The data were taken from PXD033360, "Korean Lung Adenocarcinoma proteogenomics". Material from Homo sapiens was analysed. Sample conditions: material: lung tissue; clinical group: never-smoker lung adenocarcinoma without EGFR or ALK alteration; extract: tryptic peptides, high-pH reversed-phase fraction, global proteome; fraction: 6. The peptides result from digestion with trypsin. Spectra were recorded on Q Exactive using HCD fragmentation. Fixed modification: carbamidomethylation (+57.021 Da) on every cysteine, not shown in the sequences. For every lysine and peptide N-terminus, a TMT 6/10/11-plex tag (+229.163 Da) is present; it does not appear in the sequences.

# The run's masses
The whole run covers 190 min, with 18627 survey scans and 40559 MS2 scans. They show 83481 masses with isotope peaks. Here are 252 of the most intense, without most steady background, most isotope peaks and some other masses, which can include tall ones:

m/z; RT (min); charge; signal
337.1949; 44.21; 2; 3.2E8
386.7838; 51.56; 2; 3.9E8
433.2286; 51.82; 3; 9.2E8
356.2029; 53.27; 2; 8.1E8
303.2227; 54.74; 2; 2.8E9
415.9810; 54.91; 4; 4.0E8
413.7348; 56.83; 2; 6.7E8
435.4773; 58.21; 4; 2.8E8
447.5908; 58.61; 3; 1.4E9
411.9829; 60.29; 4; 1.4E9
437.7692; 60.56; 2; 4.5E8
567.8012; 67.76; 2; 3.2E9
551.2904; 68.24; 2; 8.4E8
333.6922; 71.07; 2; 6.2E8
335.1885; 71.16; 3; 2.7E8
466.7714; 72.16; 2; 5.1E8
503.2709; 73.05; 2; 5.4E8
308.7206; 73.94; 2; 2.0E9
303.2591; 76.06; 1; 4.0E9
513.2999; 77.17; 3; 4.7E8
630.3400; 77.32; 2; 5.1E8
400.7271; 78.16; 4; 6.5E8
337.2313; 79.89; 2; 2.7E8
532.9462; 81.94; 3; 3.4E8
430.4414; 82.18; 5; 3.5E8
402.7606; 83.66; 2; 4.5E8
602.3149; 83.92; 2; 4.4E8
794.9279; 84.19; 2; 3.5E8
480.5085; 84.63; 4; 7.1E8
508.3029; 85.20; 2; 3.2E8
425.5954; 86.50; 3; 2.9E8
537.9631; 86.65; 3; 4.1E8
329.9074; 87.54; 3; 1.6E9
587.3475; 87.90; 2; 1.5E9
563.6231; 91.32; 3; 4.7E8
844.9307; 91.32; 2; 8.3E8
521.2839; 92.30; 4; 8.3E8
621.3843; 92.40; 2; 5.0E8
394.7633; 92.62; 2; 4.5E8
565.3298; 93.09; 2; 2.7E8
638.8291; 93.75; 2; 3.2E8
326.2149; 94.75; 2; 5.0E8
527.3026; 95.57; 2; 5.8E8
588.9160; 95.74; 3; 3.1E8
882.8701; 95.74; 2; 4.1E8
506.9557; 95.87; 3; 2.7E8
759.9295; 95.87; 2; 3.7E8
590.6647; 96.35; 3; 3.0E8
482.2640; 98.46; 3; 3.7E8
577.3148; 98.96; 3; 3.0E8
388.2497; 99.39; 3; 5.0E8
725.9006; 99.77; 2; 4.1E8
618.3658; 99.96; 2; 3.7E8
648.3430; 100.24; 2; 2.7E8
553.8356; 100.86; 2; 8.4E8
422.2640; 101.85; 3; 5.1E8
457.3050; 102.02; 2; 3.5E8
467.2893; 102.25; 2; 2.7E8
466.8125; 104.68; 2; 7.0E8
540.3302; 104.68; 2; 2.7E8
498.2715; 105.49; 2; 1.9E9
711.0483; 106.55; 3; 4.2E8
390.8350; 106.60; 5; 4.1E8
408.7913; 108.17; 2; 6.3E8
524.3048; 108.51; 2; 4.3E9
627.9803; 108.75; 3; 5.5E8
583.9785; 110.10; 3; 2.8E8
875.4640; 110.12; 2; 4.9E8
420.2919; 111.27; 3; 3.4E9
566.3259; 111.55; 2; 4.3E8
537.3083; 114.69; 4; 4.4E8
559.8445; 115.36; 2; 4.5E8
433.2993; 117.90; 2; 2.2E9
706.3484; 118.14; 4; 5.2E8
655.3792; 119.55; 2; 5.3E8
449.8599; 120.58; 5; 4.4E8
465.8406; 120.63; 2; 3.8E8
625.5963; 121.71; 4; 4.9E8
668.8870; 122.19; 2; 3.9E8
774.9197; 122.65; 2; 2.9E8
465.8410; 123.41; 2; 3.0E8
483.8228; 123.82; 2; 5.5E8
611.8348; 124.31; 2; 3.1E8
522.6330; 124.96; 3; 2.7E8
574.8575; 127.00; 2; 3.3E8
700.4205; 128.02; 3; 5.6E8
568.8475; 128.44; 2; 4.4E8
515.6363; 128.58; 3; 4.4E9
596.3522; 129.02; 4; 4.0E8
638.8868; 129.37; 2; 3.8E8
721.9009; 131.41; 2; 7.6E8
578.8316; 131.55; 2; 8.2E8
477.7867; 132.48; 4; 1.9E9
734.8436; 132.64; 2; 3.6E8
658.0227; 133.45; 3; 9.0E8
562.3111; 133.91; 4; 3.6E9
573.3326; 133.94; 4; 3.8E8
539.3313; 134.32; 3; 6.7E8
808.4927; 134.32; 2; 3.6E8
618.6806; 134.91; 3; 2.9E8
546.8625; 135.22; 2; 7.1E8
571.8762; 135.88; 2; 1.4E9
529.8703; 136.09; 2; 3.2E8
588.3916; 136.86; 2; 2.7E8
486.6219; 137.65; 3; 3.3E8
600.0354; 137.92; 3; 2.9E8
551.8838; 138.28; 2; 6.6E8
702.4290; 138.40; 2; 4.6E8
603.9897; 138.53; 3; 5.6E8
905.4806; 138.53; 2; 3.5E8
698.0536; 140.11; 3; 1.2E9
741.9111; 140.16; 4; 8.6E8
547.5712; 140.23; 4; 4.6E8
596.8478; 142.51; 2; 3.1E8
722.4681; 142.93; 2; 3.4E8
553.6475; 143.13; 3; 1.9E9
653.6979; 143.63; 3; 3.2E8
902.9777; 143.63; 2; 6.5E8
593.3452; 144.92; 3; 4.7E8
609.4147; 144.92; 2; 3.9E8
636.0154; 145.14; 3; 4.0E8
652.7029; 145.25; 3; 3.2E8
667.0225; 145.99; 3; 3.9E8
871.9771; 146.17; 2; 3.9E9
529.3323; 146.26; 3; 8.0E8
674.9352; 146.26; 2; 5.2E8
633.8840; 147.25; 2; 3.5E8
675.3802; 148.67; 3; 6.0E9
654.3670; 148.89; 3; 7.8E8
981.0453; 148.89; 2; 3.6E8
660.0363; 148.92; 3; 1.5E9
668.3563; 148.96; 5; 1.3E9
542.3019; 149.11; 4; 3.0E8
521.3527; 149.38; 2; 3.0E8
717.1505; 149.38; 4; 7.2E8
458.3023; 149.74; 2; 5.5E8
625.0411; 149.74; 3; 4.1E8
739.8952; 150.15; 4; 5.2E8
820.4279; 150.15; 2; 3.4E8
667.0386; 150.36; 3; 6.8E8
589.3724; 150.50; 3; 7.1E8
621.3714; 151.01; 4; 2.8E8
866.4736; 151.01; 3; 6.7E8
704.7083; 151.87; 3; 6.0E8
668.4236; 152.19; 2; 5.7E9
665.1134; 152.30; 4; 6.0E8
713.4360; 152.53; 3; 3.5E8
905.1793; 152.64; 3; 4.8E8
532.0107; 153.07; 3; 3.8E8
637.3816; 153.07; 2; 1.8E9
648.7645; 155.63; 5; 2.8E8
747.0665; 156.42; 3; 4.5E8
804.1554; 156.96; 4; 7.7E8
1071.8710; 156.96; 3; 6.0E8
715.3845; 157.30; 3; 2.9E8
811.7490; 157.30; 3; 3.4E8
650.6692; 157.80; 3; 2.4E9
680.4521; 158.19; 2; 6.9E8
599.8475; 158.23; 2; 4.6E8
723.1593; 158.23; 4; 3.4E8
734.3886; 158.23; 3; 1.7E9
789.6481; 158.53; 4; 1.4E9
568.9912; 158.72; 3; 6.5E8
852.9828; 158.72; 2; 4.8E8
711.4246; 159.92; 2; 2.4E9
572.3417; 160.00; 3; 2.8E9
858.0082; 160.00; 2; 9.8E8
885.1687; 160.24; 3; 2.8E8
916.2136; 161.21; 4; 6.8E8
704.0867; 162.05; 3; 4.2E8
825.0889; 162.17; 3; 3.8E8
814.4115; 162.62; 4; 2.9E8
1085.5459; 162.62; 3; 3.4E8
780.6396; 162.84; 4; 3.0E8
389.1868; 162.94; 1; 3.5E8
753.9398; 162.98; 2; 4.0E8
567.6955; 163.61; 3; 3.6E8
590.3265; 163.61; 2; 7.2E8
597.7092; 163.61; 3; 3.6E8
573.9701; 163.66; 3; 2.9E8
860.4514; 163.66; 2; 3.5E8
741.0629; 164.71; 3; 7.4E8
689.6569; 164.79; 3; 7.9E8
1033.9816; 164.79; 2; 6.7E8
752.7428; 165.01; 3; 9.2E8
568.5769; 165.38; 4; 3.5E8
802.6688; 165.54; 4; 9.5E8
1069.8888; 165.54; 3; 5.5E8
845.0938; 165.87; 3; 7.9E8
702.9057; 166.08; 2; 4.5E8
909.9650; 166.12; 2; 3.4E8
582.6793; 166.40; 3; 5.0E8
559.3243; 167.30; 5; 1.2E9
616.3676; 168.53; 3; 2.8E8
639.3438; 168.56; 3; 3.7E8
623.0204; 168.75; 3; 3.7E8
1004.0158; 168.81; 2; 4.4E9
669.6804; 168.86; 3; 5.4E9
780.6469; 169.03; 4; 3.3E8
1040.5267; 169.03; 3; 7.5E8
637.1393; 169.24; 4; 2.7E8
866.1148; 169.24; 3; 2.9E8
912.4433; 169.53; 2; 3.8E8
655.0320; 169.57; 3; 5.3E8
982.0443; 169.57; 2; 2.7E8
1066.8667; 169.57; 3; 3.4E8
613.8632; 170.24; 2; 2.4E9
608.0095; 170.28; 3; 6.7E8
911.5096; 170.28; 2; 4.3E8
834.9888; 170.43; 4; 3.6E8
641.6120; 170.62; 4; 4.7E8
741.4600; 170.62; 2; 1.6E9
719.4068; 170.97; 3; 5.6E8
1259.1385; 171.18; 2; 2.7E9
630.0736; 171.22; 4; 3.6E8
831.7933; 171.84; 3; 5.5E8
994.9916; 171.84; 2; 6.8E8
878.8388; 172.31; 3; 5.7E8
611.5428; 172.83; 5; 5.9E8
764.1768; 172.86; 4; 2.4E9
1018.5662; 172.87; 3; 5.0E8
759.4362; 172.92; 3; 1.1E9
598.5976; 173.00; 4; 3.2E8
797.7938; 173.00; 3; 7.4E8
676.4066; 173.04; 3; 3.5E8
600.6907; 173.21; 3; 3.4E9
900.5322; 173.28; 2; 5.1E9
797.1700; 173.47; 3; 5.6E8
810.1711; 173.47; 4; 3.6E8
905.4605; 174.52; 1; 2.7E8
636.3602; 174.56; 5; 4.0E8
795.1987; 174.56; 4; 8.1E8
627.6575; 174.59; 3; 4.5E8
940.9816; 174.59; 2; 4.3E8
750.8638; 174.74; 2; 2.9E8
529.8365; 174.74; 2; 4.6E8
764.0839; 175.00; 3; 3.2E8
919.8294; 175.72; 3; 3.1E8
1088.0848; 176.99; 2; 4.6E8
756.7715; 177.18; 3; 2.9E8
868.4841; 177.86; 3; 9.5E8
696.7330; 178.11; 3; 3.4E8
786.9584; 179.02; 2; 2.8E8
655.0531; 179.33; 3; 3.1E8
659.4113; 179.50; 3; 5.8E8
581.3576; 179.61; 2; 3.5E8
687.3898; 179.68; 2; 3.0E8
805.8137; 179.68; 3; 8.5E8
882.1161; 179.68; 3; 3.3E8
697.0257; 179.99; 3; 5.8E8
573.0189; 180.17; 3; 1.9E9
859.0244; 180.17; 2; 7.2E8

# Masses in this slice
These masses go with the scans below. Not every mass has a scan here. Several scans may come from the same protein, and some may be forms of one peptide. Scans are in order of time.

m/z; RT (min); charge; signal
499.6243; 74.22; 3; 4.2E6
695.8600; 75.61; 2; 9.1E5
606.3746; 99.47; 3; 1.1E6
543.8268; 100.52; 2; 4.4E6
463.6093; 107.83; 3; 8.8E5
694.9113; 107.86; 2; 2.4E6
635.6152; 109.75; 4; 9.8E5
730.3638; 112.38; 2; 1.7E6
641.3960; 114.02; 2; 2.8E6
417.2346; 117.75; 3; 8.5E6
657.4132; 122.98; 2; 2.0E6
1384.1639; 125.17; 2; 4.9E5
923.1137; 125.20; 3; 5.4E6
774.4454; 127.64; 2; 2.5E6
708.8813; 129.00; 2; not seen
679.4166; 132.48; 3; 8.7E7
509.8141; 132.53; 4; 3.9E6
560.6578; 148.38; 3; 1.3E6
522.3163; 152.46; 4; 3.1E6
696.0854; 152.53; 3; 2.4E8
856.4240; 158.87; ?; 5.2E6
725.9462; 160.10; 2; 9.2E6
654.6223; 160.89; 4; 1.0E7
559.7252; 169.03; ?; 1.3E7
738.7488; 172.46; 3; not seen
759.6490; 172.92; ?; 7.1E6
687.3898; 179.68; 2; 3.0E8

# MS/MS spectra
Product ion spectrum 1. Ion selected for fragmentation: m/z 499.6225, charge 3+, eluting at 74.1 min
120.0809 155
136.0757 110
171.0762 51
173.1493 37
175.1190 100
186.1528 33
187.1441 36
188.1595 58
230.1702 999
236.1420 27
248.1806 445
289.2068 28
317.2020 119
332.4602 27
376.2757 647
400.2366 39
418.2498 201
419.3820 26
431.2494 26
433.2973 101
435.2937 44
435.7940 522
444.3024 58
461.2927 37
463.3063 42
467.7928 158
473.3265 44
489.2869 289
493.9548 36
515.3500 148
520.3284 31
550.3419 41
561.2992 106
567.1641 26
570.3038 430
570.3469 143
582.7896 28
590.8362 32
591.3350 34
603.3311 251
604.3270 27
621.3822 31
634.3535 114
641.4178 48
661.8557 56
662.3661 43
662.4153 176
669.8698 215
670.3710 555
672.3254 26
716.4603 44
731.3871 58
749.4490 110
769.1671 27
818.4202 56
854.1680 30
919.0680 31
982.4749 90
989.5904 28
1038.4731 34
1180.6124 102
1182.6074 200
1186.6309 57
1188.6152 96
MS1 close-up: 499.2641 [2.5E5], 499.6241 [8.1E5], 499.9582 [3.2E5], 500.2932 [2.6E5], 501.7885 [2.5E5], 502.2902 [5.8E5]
Proposed peptide: STANQSFRK
ID confidence: 99%
Labelled peaks: 230.1702 = intact tag, 376.2757 = y1, 489.2869 = b3, 603.3311 = b4, 418.2498 = b2, 662.4153 = y3-NH3, 120.0809 = imm F, 515.3500 = y2-NH3, 317.2020 = b1, 749.4490 = y4-NH3, 561.2992 = b8^2, 731.3871 = b5, 818.4202 = b6, 400.2366 = b2-H2O, 461.2927 = a3, 591.3350 = y8^2 iso1, 590.8362 = y8^2, 289.2068 = a1

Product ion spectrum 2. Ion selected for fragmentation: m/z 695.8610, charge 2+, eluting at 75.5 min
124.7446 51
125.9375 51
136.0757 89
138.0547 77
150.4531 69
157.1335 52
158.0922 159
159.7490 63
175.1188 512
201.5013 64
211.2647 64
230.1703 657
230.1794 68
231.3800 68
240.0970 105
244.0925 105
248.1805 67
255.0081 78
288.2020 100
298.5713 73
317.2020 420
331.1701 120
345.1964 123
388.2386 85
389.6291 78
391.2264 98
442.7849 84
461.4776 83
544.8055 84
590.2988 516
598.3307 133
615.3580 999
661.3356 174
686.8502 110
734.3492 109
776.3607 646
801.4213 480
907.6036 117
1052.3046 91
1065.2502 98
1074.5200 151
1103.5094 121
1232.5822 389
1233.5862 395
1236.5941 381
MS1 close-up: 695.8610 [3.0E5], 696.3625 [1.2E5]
Proposed peptide: SASDADQQALR
ID confidence: 99%
Labelled peaks: 615.3580 = y5, 230.1703 = intact tag, 776.3607 = b6, 590.2988 = b4, 175.1188 = y1, 801.4213 = y7, 317.2020 = b1, 661.3356 = b5, 158.0922 = y1-NH3, 1074.5200 = y10, 598.3307 = y5-NH3, 1103.5094 = b9, 686.8502 = precursor-H2O^2, 244.0925 = int. DQ, 288.2020 = y2, 388.2386 = b2

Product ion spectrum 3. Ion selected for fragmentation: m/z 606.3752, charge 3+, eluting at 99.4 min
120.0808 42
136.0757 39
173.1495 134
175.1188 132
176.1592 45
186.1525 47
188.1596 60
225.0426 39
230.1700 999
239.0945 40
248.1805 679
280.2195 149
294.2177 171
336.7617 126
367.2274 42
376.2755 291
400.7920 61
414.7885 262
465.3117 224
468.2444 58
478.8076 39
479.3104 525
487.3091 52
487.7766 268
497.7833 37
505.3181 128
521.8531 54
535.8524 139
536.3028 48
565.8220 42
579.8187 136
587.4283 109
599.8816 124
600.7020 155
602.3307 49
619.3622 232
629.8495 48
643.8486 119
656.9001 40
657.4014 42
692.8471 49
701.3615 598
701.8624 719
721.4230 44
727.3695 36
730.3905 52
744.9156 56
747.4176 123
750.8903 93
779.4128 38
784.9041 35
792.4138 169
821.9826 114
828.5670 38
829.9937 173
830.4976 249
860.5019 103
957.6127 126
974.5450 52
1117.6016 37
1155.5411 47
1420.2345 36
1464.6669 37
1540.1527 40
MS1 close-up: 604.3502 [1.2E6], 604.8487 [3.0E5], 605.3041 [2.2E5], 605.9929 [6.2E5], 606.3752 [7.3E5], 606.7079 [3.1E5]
Proposed peptide: KIQELQNEK
ID confidence: 99%
Labelled peaks: 230.1700 = intact tag, 479.3104 = b4^2, 376.2755 = y1, 414.7885 = b3^2, 619.3622 = y3, 294.2177 = b1^2, 600.7020 = precursor-NH3^3, 535.8524 = b5^2, 505.3181 = y2, 957.6127 = b4, 599.8816 = b6^2, 747.4176 = y4, 587.4283 = b1, 860.5019 = y5, 730.3905 = y4-NH3, 487.3091 = y2-H2O, 602.3307 = y3-NH3, 721.4230 = b8^2, 657.4014 = b7^2 iso1, 656.9001 = b7^2, 828.5670 = b3, 1117.6016 = y7

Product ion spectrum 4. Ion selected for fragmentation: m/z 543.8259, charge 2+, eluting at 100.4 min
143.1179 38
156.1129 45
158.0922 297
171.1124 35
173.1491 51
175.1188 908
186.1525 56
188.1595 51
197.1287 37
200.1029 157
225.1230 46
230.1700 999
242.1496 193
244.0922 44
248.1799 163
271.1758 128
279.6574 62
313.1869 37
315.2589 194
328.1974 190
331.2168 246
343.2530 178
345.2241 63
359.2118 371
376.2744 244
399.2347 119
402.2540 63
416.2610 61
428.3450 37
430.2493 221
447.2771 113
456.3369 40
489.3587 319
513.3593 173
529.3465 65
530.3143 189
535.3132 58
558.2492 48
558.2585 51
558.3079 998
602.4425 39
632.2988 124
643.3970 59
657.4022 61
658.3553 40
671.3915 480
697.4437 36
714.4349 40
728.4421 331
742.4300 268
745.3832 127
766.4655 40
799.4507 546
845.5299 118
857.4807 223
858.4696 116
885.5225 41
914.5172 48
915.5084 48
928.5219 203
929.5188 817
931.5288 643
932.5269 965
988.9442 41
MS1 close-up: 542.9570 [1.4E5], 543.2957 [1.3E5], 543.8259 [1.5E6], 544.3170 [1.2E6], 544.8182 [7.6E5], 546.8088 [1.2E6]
Proposed peptide: EAQIAGLR
ID confidence: 99%
Labelled peaks: 230.1700 = intact tag, 558.3079 = b3, 175.1188 = y1, 799.4507 = b6, 671.3915 = b4, 359.2118 = b1, 728.4421 = y7, 158.0922 = y1-NH3, 742.4300 = b5, 331.2168 = a1, 430.2493 = b2, 242.1496 = int. QI, 328.1974 = y3-NH3, 530.3143 = a3, 200.1029 = int. AQ, 271.1758 = y2-NH3, 399.2347 = y4-NH3, 529.3465 = y5, 402.2540 = a2, 345.2241 = y3, 416.2610 = y4, 657.4022 = y6, 643.3970 = a4, 535.3132 = precursor-NH3^2, 714.4349 = a5, 143.1179 = int. GL-CO, 313.1869 = int. AQI, 171.1124 = int. GL

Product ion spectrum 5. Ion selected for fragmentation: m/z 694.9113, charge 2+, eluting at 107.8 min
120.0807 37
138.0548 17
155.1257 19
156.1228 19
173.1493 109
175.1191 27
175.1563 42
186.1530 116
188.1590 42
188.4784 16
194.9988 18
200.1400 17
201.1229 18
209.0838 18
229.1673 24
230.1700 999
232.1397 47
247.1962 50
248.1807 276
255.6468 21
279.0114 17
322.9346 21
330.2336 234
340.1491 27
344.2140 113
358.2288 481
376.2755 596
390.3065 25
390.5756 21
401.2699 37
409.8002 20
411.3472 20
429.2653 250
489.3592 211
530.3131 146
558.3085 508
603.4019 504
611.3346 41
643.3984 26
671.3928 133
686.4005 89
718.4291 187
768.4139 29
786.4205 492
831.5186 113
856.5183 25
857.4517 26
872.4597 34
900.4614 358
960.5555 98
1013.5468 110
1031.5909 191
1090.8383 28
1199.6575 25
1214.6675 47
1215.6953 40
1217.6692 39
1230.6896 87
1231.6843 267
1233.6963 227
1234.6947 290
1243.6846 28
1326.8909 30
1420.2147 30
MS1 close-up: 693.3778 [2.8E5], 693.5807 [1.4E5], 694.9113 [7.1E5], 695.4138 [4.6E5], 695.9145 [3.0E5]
Proposed peptide: QAEIDNIK
ID confidence: 99%
Labelled peaks: 230.1700 = intact tag, 376.2755 = y1, 558.3085 = b3, 603.4019 = y3, 786.4205 = b5, 358.2288 = b1, 900.4614 = b6, 429.2653 = b2, 330.2336 = a1, 489.3592 = y2, 1031.5909 = y7, 718.4291 = y4, 530.3131 = a3, 671.3928 = b4, 831.5186 = y5, 1013.5468 = b7, 960.5555 = y6, 686.4005 = precursor-NH3^2, 401.2699 = a2, 768.4139 = b5-H2O, 643.3984 = a4

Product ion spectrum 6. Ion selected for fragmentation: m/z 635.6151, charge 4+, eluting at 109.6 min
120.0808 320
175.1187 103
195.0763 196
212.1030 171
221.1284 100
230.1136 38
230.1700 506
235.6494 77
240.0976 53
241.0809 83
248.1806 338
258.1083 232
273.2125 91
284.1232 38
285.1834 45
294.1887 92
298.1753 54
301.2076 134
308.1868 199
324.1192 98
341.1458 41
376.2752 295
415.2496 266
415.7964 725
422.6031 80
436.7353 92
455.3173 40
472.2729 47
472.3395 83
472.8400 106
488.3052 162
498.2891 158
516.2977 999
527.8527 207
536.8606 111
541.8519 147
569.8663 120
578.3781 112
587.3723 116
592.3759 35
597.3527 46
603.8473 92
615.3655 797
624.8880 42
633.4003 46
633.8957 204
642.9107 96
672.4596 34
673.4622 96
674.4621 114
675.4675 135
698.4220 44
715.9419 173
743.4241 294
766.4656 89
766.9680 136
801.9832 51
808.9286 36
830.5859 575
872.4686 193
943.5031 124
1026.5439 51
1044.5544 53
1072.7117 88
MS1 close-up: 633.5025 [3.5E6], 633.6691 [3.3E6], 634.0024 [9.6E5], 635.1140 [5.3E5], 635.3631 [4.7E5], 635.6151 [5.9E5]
Proposed peptide: ANTVQEATFQM(+15.99)ELPKK at M+1
ID confidence: 90%
Labelled peaks: 516.2977 = b3, 615.3655 = b4, 415.7964 = y3^2, 830.5859 = y3, 230.1700 = intact tag, 120.0808 = imm F, 376.2752 = y1, 743.4241 = b5, 415.2496 = b2, 258.1083 = int. QE, 527.8527 = y5-H2O^2, 872.4686 = b6, 488.3052 = a3, 498.2891 = b3-H2O, 301.2076 = b1, 943.5031 = b7, 587.3723 = a4, 536.8606 = y5^2, 472.8400 = y4^2 iso1, 273.2125 = a1, 1072.7117 = y5, 472.3395 = y4^2, 1044.5544 = b8, 240.0976 = int. QE-H2O, 1026.5439 = b8-H2O, 597.3527 = b4-H2O, 455.3173 = int. PK, 230.1136 = int. QE-CO

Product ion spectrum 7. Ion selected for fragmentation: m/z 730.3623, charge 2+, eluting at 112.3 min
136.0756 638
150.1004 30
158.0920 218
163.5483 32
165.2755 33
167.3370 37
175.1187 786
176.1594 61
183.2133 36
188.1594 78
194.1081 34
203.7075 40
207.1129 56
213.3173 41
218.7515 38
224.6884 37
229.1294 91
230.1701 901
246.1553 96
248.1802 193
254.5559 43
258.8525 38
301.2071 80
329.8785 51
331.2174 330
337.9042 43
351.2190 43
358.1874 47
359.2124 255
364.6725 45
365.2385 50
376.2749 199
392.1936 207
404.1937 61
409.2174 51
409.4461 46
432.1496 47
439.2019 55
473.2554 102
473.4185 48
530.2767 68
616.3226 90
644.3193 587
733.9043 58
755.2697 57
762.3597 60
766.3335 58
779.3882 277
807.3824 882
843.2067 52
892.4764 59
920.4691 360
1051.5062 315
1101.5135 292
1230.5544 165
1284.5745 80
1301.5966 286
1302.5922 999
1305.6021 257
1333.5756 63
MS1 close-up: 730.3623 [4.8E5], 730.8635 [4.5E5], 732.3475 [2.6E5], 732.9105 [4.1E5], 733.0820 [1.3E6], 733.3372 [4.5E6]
Proposed peptide: ENGNYIMYAR
ID confidence: 99%
Labelled peaks: 230.1701 = intact tag, 807.3824 = b5, 175.1187 = y1, 136.0756 = imm Y, 644.3193 = b4, 920.4691 = b6, 331.2174 = a1, 1051.5062 = b7, 1101.5135 = y9, 779.3882 = a5, 359.2124 = b1, 158.0920 = y1-NH3, 392.1936 = y3-NH3, 473.2554 = b2, 246.1553 = y2, 229.1294 = y2-NH3, 616.3226 = a4, 530.2767 = b3, 892.4764 = a6, 409.2174 = y3

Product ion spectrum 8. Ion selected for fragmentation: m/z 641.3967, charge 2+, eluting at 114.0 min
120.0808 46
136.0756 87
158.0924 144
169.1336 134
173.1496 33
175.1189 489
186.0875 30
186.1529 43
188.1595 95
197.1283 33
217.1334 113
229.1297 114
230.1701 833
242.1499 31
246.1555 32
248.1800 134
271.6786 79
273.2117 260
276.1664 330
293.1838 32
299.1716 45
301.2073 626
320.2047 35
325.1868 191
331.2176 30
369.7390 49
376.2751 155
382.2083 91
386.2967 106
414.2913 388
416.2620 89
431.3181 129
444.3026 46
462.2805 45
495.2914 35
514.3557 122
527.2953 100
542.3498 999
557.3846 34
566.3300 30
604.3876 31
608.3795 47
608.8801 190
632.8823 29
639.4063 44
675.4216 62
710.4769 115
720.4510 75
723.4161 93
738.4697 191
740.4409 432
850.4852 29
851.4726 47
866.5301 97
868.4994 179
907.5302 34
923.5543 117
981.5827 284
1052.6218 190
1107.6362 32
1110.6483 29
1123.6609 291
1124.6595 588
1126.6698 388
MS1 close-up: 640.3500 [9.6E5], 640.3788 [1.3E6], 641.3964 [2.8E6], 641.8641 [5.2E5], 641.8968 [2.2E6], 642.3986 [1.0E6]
Proposed peptide: ALQPVQGLAR
ID confidence: 99%
Labelled peaks: 542.3498 = b3, 230.1701 = intact tag, 301.2073 = b1, 175.1189 = y1, 740.4409 = y7, 414.2913 = b2, 981.5827 = y9, 273.2117 = a1, 738.4697 = b5, 325.1868 = int. QPV, 868.4994 = y8, 158.0924 = y1-NH3, 169.1336 = int. PV-CO, 514.3557 = a3, 923.5543 = b7, 710.4769 = a5, 229.1297 = y2-NH3, 386.2967 = a2, 527.2953 = y5-NH3, 866.5301 = b6, 723.4161 = y7-NH3, 382.2083 = int. PVQG, 416.2620 = y4, 851.4726 = y8-NH3, 299.1716 = int. QGL, 639.4063 = b4, 495.2914 = int. PVQGL, 197.1283 = int. PV, 246.1555 = y2, 242.1499 = int. LQ, 566.3300 = int. PVQGLA, 186.0875 = int. QG, 632.8823 = precursor-NH3^2

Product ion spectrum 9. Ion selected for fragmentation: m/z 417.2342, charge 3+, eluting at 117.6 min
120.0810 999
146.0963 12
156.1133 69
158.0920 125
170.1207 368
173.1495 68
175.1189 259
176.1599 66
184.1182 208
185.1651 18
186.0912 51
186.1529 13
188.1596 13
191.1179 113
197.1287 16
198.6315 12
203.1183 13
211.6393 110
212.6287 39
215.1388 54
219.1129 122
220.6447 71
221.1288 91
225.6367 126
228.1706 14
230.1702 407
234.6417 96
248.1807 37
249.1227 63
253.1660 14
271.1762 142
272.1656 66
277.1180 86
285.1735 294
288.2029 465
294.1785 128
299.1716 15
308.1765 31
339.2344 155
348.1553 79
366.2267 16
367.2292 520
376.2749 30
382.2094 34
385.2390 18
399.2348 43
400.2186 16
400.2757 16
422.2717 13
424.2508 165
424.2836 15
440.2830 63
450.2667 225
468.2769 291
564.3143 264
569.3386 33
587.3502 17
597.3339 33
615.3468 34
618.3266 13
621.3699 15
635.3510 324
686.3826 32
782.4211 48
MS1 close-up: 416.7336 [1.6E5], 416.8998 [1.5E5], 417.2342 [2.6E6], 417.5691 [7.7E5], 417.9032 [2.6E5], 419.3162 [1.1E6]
Proposed peptide: HTFAFELR
ID confidence: 99%
Labelled peaks: 120.0810 = imm F, 367.2292 = b1, 288.2029 = y2, 230.1702 = intact tag, 635.3510 = y5, 468.2769 = b2, 564.3143 = y4, 175.1189 = y1, 450.2667 = b2-H2O, 184.1182 = b1^2, 339.2344 = a1, 271.1762 = y2-NH3, 225.6367 = b2-H2O^2, 158.0920 = y1-NH3, 219.1129 = int. FA, 191.1179 = int. FA-CO, 234.6417 = b2^2, 221.1288 = int. TF-CO, 277.1180 = int. FE, 348.1553 = int. AFE, 249.1227 = int. TF, 440.2830 = a2, 782.4211 = y6, 399.2348 = y3-H2O, 615.3468 = b3, 597.3339 = b3-H2O, 686.3826 = b4, 308.1765 = b3^2, 587.3502 = a3, 400.2186 = y3-NH3, 299.1716 = b3-H2O^2, 618.3266 = y5-NH3

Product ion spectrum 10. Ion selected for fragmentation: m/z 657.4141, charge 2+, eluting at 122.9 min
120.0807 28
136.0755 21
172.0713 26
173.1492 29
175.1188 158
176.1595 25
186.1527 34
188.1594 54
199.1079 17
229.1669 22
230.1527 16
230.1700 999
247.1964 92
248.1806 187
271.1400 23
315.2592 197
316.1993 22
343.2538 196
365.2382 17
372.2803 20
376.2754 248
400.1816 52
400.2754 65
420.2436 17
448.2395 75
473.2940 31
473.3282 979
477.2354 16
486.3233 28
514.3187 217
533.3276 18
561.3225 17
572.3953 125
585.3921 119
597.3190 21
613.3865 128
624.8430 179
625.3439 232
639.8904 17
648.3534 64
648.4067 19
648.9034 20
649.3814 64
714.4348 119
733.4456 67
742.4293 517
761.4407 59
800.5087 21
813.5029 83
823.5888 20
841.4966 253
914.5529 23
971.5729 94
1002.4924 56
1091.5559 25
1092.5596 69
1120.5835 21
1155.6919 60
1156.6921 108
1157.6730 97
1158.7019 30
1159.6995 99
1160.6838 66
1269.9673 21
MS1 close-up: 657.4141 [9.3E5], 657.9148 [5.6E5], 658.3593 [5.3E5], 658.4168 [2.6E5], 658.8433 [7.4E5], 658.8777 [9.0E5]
Proposed peptide: IGNVEVPK
ID confidence: 99%
Labelled peaks: 230.1700 = intact tag, 473.3282 = y2, 742.4293 = b5, 841.4966 = b6, 376.2754 = y1, 514.3187 = b3, 315.2592 = a1, 343.2538 = b1, 613.3865 = b4, 572.3953 = y3, 585.3921 = a4, 714.4348 = a5, 971.5729 = y7, 813.5029 = a6, 400.2754 = b2, 400.1816 = int. GNVE, 486.3233 = a3, 172.0713 = int. GN, 271.1400 = int. GNV, 914.5529 = y6, 800.5087 = y5, 648.9034 = precursor-NH3^2, 372.2803 = a2, 648.4067 = precursor-H2O^2

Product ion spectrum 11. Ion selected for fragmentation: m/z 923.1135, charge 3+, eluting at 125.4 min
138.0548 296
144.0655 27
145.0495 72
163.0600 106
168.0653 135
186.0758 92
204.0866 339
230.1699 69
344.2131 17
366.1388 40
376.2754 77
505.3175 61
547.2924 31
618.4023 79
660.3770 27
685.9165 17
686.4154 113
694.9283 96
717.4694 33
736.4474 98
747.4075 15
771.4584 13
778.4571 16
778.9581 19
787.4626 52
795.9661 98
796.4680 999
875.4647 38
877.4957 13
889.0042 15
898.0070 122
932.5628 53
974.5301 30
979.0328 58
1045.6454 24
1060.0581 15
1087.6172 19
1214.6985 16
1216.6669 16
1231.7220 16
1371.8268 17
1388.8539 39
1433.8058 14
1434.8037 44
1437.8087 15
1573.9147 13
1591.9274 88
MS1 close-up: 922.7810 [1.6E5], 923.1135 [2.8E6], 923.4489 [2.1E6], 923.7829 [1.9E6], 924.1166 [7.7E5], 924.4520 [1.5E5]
Proposed peptide: N(+1378.48)ISQVLEK
ID confidence: 90%
Labelled peaks: 796.4680 = Y1^2, 204.0866 = oxonium HexNAc, 138.0548 = oxonium HexNAc fragment, 168.0653 = oxonium HexNAc-2H2O, 898.0070 = Y2^2, 694.9283 = Y0^2, 186.0758 = oxonium HexNAc-H2O, 1591.9274 = Y1, 618.4023 = y3, 376.2754 = y1, 230.1699 = intact tag, 505.3175 = y2, 979.0328 = Y3^2, 932.5628 = y6, 366.1388 = oxonium HexHexNAc, 1388.8539 = Y0, 717.4694 = y4, 144.0655 = oxonium HexNAc fragment, 1045.6454 = y7, 344.2131 = b1, 1060.0581 = Y4^2, 771.4584 = b5

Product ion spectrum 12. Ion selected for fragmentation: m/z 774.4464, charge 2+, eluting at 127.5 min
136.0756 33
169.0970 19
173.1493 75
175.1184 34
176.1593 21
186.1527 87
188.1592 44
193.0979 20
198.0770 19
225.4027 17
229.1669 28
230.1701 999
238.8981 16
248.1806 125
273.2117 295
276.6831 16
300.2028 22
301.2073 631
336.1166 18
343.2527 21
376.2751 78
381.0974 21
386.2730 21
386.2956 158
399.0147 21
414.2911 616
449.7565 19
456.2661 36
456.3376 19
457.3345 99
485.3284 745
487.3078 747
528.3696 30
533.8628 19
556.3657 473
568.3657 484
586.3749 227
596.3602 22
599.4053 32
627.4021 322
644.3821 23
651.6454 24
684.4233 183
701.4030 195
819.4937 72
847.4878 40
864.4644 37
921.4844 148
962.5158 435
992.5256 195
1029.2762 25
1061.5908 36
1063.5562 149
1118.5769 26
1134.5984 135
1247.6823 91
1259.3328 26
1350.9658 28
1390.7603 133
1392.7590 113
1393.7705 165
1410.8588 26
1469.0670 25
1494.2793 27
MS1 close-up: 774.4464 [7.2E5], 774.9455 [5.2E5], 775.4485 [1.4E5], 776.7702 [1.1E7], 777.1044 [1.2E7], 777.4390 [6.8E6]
Proposed peptide: ALAAAGYDVE(-18.01)K
ID confidence: 90%
Labelled peaks: 230.1701 = intact tag, 487.3078 = y2, 485.3284 = b3, 301.2073 = b1, 414.2911 = b2, 568.3657 = y3-H2O, 556.3657 = b4, 962.5158 = b8, 627.4021 = b5, 273.2117 = a1, 586.3749 = y3, 701.4030 = y4, 992.5256 = y7, 684.4233 = b6, 386.2956 = a2, 1063.5562 = y8, 921.4844 = y6, 1134.5984 = y9, 457.3345 = a3, 1247.6823 = y10, 376.2751 = y1, 819.4937 = a7, 847.4878 = b7, 864.4644 = y5, 1061.5908 = b9, 136.0756 = imm Y, 599.4053 = a5, 528.3696 = a4, 336.1166 = int. GYD

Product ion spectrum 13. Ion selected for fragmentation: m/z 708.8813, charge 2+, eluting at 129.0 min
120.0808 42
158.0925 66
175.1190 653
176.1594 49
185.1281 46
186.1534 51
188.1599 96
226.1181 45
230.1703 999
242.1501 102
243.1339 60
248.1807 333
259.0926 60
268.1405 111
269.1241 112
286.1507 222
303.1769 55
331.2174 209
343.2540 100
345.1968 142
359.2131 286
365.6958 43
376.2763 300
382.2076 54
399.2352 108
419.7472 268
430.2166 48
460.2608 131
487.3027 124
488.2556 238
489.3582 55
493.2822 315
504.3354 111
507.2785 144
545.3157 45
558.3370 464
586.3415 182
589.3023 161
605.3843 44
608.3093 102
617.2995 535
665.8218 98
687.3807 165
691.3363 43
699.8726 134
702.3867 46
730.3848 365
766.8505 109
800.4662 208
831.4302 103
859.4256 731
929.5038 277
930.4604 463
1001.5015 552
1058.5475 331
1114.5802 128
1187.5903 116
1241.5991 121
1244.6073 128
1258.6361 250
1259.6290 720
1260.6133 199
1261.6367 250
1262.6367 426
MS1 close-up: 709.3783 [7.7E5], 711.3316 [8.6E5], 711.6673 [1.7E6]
Proposed peptide: Q(+0.98)EELEAALQR
ID confidence: 99%
Labelled peaks: 230.1703 = intact tag, 859.4256 = b5, 175.1190 = y1, 1001.5015 = b7, 617.2995 = b3, 558.3370 = y5, 930.4604 = b6, 730.3848 = b4, 1058.5475 = y9, 359.2131 = b1, 929.5038 = y8, 488.2556 = b2, 286.1507 = y2-NH3, 331.2174 = a1, 800.4662 = y7, 687.3807 = y6, 589.3023 = a3, 699.8726 = precursor-H2O^2, 460.2608 = a2, 1114.5802 = b8, 487.3027 = y4, 399.2352 = y3-NH3, 831.4302 = a5, 242.1501 = int. LQ, 158.0925 = y1-NH3, 259.0926 = int. EE, 243.1339 = int. EL, 303.1769 = y2, 185.1281 = int. AL, 702.3867 = a4

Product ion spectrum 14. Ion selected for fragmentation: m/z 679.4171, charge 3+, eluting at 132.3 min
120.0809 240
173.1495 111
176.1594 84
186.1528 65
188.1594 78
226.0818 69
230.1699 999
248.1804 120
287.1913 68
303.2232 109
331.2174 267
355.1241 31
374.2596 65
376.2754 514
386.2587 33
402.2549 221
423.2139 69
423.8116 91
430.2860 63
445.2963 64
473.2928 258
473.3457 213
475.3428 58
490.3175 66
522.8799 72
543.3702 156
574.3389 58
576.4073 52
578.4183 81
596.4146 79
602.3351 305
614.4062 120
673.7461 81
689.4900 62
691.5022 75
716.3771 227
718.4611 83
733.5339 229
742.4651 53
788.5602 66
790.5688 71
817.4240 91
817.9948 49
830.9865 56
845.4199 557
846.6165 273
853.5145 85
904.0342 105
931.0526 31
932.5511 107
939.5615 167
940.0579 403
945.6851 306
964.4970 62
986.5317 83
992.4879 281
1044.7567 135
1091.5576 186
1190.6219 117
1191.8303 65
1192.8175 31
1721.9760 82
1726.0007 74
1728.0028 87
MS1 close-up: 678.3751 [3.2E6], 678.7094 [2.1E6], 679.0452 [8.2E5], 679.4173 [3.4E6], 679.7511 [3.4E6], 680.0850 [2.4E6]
Proposed peptide: TAAENEFVVLKK
ID confidence: 99%
Labelled peaks: 230.1699 = intact tag, 845.4199 = b6, 376.2754 = y1, 945.6851 = y4, 602.3351 = b4, 992.4879 = b7, 846.6165 = y3, 331.2174 = b1, 473.2928 = b3, 120.0809 = imm F, 733.5339 = y2, 716.3771 = b5, 402.2549 = b2, 473.3457 = y4^2, 1091.5576 = b8, 1044.7567 = y5, 1190.6219 = b9, 303.2232 = a1, 423.8116 = y3^2, 817.4240 = a6, 853.5145 = y11^2, 673.7461 = precursor-NH3^3, 596.4146 = y6^2, 522.8799 = y5^2, 374.2596 = a2, 1191.8303 = y6, 445.2963 = a3, 964.4970 = a7, 574.3389 = a4, 830.9865 = b11^2, 817.9948 = y10^2

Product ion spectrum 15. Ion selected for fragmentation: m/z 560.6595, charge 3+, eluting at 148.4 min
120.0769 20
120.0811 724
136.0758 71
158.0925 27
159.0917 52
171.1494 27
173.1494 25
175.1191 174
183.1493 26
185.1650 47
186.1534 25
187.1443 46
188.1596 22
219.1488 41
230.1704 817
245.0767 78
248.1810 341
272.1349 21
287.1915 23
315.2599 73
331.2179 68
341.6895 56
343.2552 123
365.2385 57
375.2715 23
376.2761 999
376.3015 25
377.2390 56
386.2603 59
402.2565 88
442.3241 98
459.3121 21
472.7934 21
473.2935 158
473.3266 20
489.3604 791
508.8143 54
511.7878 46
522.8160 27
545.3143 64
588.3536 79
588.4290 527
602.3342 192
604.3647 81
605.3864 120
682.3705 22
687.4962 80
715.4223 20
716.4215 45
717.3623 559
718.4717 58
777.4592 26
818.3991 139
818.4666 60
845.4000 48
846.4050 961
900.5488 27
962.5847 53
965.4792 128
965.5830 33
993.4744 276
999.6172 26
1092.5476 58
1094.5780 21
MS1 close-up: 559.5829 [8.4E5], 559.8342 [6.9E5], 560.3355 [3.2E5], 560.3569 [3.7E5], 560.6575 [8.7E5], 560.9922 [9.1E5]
Relative to scan 14, the neutral mass is about 356.27 Da lighter. Recurring here: scan 14's b1, b2, b3, b4 and y1.
Proposed peptide: TAAEN(+0.98)EFVVLK
ID confidence: 99%
Labelled peaks: 376.2761 = y1, 846.4050 = b6, 230.1704 = intact tag, 489.3604 = y2, 120.0811 = imm F, 717.3623 = b5, 588.4290 = y3, 993.4744 = b7, 602.3342 = b4, 473.2935 = b3, 965.4792 = a7, 402.2565 = b2, 687.4962 = y4, 245.0767 = int. EN(+0.98), 331.2179 = b1, 1092.5476 = b8

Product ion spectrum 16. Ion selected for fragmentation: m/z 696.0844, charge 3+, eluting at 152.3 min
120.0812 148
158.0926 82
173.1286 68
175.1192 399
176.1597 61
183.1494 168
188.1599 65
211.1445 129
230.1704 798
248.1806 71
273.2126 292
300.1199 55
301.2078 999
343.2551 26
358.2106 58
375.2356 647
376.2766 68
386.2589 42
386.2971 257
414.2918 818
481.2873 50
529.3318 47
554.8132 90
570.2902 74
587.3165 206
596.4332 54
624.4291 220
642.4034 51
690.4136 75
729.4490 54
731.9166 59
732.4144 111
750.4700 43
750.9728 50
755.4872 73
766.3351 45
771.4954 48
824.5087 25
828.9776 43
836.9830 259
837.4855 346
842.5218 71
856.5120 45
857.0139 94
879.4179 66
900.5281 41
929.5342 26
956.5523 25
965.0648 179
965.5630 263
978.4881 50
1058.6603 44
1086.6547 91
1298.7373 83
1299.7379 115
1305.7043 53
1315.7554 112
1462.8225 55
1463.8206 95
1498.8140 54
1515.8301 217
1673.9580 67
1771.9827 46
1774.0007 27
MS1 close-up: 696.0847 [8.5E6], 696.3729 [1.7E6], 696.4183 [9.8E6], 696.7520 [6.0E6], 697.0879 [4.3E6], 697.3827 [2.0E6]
Proposed peptide: AIPLFGNSLKPDSLR
ID confidence: 99%
Labelled peaks: 301.2078 = b1, 414.2918 = b2, 230.1704 = intact tag, 375.2356 = y3, 175.1192 = y1, 837.4855 = y13^2 iso1, 273.2126 = a1, 836.9830 = y13^2, 386.2971 = a2, 624.4291 = b4, 587.3165 = y5, 183.1494 = int. IP-CO, 120.0812 = imm F, 211.1445 = int. IP, 1299.7379 = y10-NH3 iso1, 1315.7554 = y10, 1463.8206 = y11 iso1, 1298.7373 = y10-NH3, 158.0926 = y1-NH3, 690.4136 = precursor-NH3^3, 570.2902 = y5-NH3, 731.9166 = y11^2, 358.2106 = y3-NH3, 1462.8225 = y11, 300.1199 = int. PDS, 596.4332 = a4, 750.9728 = b10^2 iso1, 771.4954 = b5, 529.3318 = y7^2, 856.5120 = b12^2, 750.4700 = b10^2

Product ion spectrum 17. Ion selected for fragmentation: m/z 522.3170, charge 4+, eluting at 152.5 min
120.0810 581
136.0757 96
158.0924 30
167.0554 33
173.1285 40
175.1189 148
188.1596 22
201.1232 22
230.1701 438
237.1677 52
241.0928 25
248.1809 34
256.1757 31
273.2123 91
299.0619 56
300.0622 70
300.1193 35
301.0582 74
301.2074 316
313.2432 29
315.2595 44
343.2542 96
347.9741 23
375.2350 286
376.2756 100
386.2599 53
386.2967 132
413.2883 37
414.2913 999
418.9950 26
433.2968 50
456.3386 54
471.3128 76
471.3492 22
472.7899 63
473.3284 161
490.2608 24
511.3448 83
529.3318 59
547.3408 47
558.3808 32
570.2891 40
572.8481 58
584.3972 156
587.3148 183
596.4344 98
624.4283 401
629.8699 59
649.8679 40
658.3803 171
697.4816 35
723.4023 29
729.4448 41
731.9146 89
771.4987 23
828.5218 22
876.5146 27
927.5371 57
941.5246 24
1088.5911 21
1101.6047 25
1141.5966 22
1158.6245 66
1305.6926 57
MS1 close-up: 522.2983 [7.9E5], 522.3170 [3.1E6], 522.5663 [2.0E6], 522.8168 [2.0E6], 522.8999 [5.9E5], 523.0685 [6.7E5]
The same neutral mass as scan 16, at another charge and at about the same time. Recurring here: that scan's b2, b4, b5, y1, y3, y5, y7^2 and y11^2.
Proposed peptide: AIPLFGNSLKPDSLR
ID confidence: 99%
Labelled peaks: 414.2913 = b2, 120.0810 = imm F, 230.1701 = intact tag, 624.4283 = b4, 301.2074 = b1, 375.2350 = y3, 587.3148 = y5, 658.3803 = y10^2, 175.1189 = y1, 386.2967 = a2, 596.4344 = a4, 273.2123 = a1, 731.9146 = y11^2, 511.3448 = b3, 472.7899 = y6^2, 629.8699 = y9^2, 529.3318 = y7^2, 572.8481 = y8^2, 173.1285 = int. SL-CO, 570.2891 = y5-NH3, 649.8679 = y10-NH3^2, 300.1193 = int. PDS, 558.3808 = int. SLK, 158.0924 = y1-NH3, 723.4023 = y11-NH3^2, 418.9950 = y13^4, 490.2608 = y4, 771.4987 = b5, 471.3492 = int. LK, 201.1232 = int. SL, 828.5218 = b6

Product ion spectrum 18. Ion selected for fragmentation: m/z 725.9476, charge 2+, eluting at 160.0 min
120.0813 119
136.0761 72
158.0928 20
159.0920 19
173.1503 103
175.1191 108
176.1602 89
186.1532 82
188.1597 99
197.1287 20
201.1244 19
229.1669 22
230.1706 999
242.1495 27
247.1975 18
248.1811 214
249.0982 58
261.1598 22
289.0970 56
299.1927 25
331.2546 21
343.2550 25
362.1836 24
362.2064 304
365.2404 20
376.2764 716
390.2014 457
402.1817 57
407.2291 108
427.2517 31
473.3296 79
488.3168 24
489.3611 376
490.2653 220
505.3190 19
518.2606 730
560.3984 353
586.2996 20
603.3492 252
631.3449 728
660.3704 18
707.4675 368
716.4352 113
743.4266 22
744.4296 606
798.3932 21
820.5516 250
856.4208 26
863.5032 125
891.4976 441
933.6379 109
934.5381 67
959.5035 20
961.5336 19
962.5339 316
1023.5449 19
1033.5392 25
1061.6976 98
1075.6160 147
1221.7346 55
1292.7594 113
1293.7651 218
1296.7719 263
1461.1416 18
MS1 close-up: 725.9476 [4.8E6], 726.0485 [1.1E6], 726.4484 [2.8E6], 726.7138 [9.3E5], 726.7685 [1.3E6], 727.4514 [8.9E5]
Proposed peptide: CQLLFALK
ID confidence: 99%
Labelled peaks: 230.1706 = intact tag, 518.2606 = b2, 631.3449 = b3, 376.2764 = y1, 744.4296 = b4, 390.2014 = b1, 891.4976 = b5, 489.3611 = y2, 707.4675 = y4, 560.3984 = y3, 962.5339 = b6, 362.2064 = a1, 603.3492 = a3, 820.5516 = y5, 490.2653 = a2, 1075.6160 = b7, 863.5032 = a5, 120.0813 = imm F, 716.4352 = a4, 933.6379 = y6, 1061.6976 = y7, 934.5381 = a6, 242.1495 = int. QL, 261.1598 = int. LF

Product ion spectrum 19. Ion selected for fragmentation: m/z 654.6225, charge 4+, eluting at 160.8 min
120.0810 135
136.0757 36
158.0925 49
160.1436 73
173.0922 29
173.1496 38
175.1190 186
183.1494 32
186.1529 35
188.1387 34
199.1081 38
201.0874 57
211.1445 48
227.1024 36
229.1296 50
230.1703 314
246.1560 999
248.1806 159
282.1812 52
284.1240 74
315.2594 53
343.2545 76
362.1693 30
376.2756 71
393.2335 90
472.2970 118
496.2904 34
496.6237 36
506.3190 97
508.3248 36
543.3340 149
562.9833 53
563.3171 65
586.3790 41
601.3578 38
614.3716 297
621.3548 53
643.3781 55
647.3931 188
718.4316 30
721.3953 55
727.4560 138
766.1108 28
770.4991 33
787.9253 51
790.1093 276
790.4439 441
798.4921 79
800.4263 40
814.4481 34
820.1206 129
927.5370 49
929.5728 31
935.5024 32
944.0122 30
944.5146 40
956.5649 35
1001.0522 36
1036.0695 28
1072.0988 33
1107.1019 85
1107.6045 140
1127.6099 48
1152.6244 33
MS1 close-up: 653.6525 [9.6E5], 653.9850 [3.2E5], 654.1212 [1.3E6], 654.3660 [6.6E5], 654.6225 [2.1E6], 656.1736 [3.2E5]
Proposed peptide: LEAAIAEAEERGELALKDAR at M+2
ID confidence: 99%
Labelled peaks: 246.1560 = y2, 790.4439 = b18^3 iso1, 230.1703 = intact tag, 614.3716 = b4, 790.1093 = b18^3, 175.1190 = y1, 543.3340 = b3, 727.4560 = b5, 472.2970 = b2, 798.4921 = b6, 343.2545 = b1, 563.3171 = y13^3 iso1, 201.0874 = int. EA, 315.2594 = a1, 562.9833 = y13^3, 229.1296 = y2-NH3, 158.0925 = y1-NH3, 927.5370 = b7, 1127.6099 = b9, 586.3790 = a4, 944.5146 = y15^2 iso1, 601.3578 = y9^2, 496.6237 = y11^3 iso1, 508.3248 = y7^2, 496.2904 = y11^3, 770.4991 = a6, 935.5024 = y15-NH3^2, 944.0122 = y15^2, 173.0922 = int. EA-CO, 1036.0695 = y17^2

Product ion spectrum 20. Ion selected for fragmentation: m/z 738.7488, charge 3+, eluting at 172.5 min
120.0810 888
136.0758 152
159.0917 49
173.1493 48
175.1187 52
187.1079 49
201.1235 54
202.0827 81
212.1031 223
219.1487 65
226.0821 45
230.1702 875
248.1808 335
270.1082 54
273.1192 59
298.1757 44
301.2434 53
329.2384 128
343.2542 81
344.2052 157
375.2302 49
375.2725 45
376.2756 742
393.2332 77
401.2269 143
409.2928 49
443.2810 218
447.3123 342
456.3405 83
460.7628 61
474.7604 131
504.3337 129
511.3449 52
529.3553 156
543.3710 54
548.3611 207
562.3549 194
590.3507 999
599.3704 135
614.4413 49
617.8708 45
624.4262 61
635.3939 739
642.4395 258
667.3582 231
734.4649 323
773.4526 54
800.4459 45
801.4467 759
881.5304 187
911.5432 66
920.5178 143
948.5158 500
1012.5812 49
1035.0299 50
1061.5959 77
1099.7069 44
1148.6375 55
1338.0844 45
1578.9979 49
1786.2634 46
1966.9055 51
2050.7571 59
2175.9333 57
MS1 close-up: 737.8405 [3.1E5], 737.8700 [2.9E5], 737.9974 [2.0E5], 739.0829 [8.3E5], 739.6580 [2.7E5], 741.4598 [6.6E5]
Proposed peptide: VGGFPNFLSNAFVSTAK
ID confidence: 99%
Labelled peaks: 590.3507 = b4, 120.0810 = imm F, 230.1702 = intact tag, 801.4467 = b6, 376.2756 = y1, 635.3939 = y4, 948.5158 = b7, 447.3123 = y2, 734.4649 = y5, 212.1031 = int. PN, 443.2810 = b3, 548.3611 = y3, 562.3549 = a4, 881.5304 = y6, 920.5178 = a7, 329.2384 = b1, 202.0827 = int. SN, 1061.5959 = b8, 273.1192 = int. SNA, 1148.6375 = b9, 773.4526 = a6, 201.1235 = int. LS, 301.2434 = a1, 187.1079 = int. VS

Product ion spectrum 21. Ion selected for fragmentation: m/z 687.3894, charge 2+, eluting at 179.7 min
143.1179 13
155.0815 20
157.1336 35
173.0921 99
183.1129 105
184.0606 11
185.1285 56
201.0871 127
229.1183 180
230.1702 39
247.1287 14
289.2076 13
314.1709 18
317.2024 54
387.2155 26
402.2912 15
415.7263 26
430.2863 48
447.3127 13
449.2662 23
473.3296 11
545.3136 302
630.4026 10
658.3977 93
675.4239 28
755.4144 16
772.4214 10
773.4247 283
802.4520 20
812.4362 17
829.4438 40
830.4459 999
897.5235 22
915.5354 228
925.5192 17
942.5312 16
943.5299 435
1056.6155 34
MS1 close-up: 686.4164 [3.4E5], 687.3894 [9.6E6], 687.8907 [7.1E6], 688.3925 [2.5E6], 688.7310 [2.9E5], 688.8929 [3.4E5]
Proposed peptide: SLDLDGIIAEV
ID confidence: 99%
Labelled peaks: 830.4459 = b6, 943.5299 = b7, 545.3136 = b3, 773.4247 = b5, 915.5354 = a7, 229.1183 = y2-H2O, 201.0871 = int. AE, 173.0921 = int. AE-CO, 658.3977 = b4, 185.1285 = int. IA, 317.2024 = b1, 430.2863 = b2, 230.1702 = intact tag, 157.1336 = int. IA-CO, 1056.6155 = b8, 802.4520 = a6, 314.1709 = int. IAE, 812.4362 = b6-H2O, 925.5192 = b7-H2O, 755.4144 = b5-H2O, 402.2912 = a2, 247.1287 = y2, 289.2076 = a1, 630.4026 = a4

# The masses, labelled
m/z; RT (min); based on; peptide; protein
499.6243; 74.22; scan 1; STANQSFRK; ROCK1
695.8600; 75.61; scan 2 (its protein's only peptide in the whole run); SASDADQQALR; ITIH4 (rests on one peptide)
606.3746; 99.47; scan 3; KIQELQNEK; ROCK1
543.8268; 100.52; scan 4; EAQIAGLR; KRT7 (or a close relative)
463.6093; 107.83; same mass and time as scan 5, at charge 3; QAEIDNIK; KRT7 (or a close relative)
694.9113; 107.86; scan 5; QAEIDNIK; KRT7 (or a close relative)
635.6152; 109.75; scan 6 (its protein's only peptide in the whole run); ANTVQEATFQM(+15.99)ELPKK at M+1; ITIH4 (rests on one peptide)
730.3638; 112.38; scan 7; ENGNYIMYAR; ADAM10
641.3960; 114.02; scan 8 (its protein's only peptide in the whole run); ALQPVQGLAR; BORCS6 (rests on one peptide)
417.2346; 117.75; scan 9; HTFAFELR; CPA3
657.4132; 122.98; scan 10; IGNVEVPK; GUF1
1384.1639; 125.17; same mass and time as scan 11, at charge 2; N(+1378.48)ISQVLEK; ADAM10
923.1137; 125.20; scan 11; N(+1378.48)ISQVLEK; ADAM10
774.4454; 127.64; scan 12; ALAAAGYDVE(-18.01)K; H1-4 (or a close relative)
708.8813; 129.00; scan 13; Q(+0.98)EELEAALQR; KRT7 (or a close relative)
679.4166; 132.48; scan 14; TAAENEFVVLKK; KRT7 (or a close relative)
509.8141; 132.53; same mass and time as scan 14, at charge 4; TAAENEFVVLKK; KRT7 (or a close relative)
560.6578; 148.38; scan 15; TAAEN(+0.98)EFVVLK; KRT7 (or a close relative)
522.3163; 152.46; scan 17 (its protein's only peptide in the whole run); AIPLFGNSLKPDSLR; AKR7A3 (rests on one peptide)
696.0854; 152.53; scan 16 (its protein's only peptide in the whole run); AIPLFGNSLKPDSLR; AKR7A3 (rests on one peptide)
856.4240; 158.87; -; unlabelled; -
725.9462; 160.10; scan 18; CQLLFALK; NUDT16L1
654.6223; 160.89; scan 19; LEAAIAEAEERGELALKDAR at M+2; KRT7 (or a close relative)
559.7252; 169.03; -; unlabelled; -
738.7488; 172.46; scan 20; VGGFPNFLSNAFVSTAK; NUDT16L1
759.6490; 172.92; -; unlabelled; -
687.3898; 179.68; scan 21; SLDLDGIIAEV; KRT7 (or a close relative)

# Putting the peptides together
- Scans 1 and 3: 2 peptides of Rho-associated protein kinase 1 (ROCK1, Q13464). These scans cover residues 877-885 and 1336-1344 of its 1354 residues.
- Scans 2 and 6: 2 peptides of Inter-alpha-trypsin inhibitor heavy chain H4 (ITIH4, Q14624). These scans cover residues 61-76 and 562-572 of its 930 residues.
- Scans 4, 5, 13, 14, 15, 19 and 21: 7 peptides of Keratin, type II cytoskeletal 7 (KRT7, P08729). These scans cover residues 142-149, 188-199, 254-264, 319-326, 332-351 and 354-363 of its 469 residues. 2 of the peptides could also come from a close relative.
- Scans 7 and 11: 2 peptides of Disintegrin and metalloproteinase domain-containing protein 10 (ADAM10, O14672). These scans cover residues 411-420 and 439-446 of its 748 residues.
- Scans 18 and 20: 2 peptides of Tudor-interacting repair regulator protein (NUDT16L1, Q9BRJ7). These scans cover residues 154-178 of its 211 residues.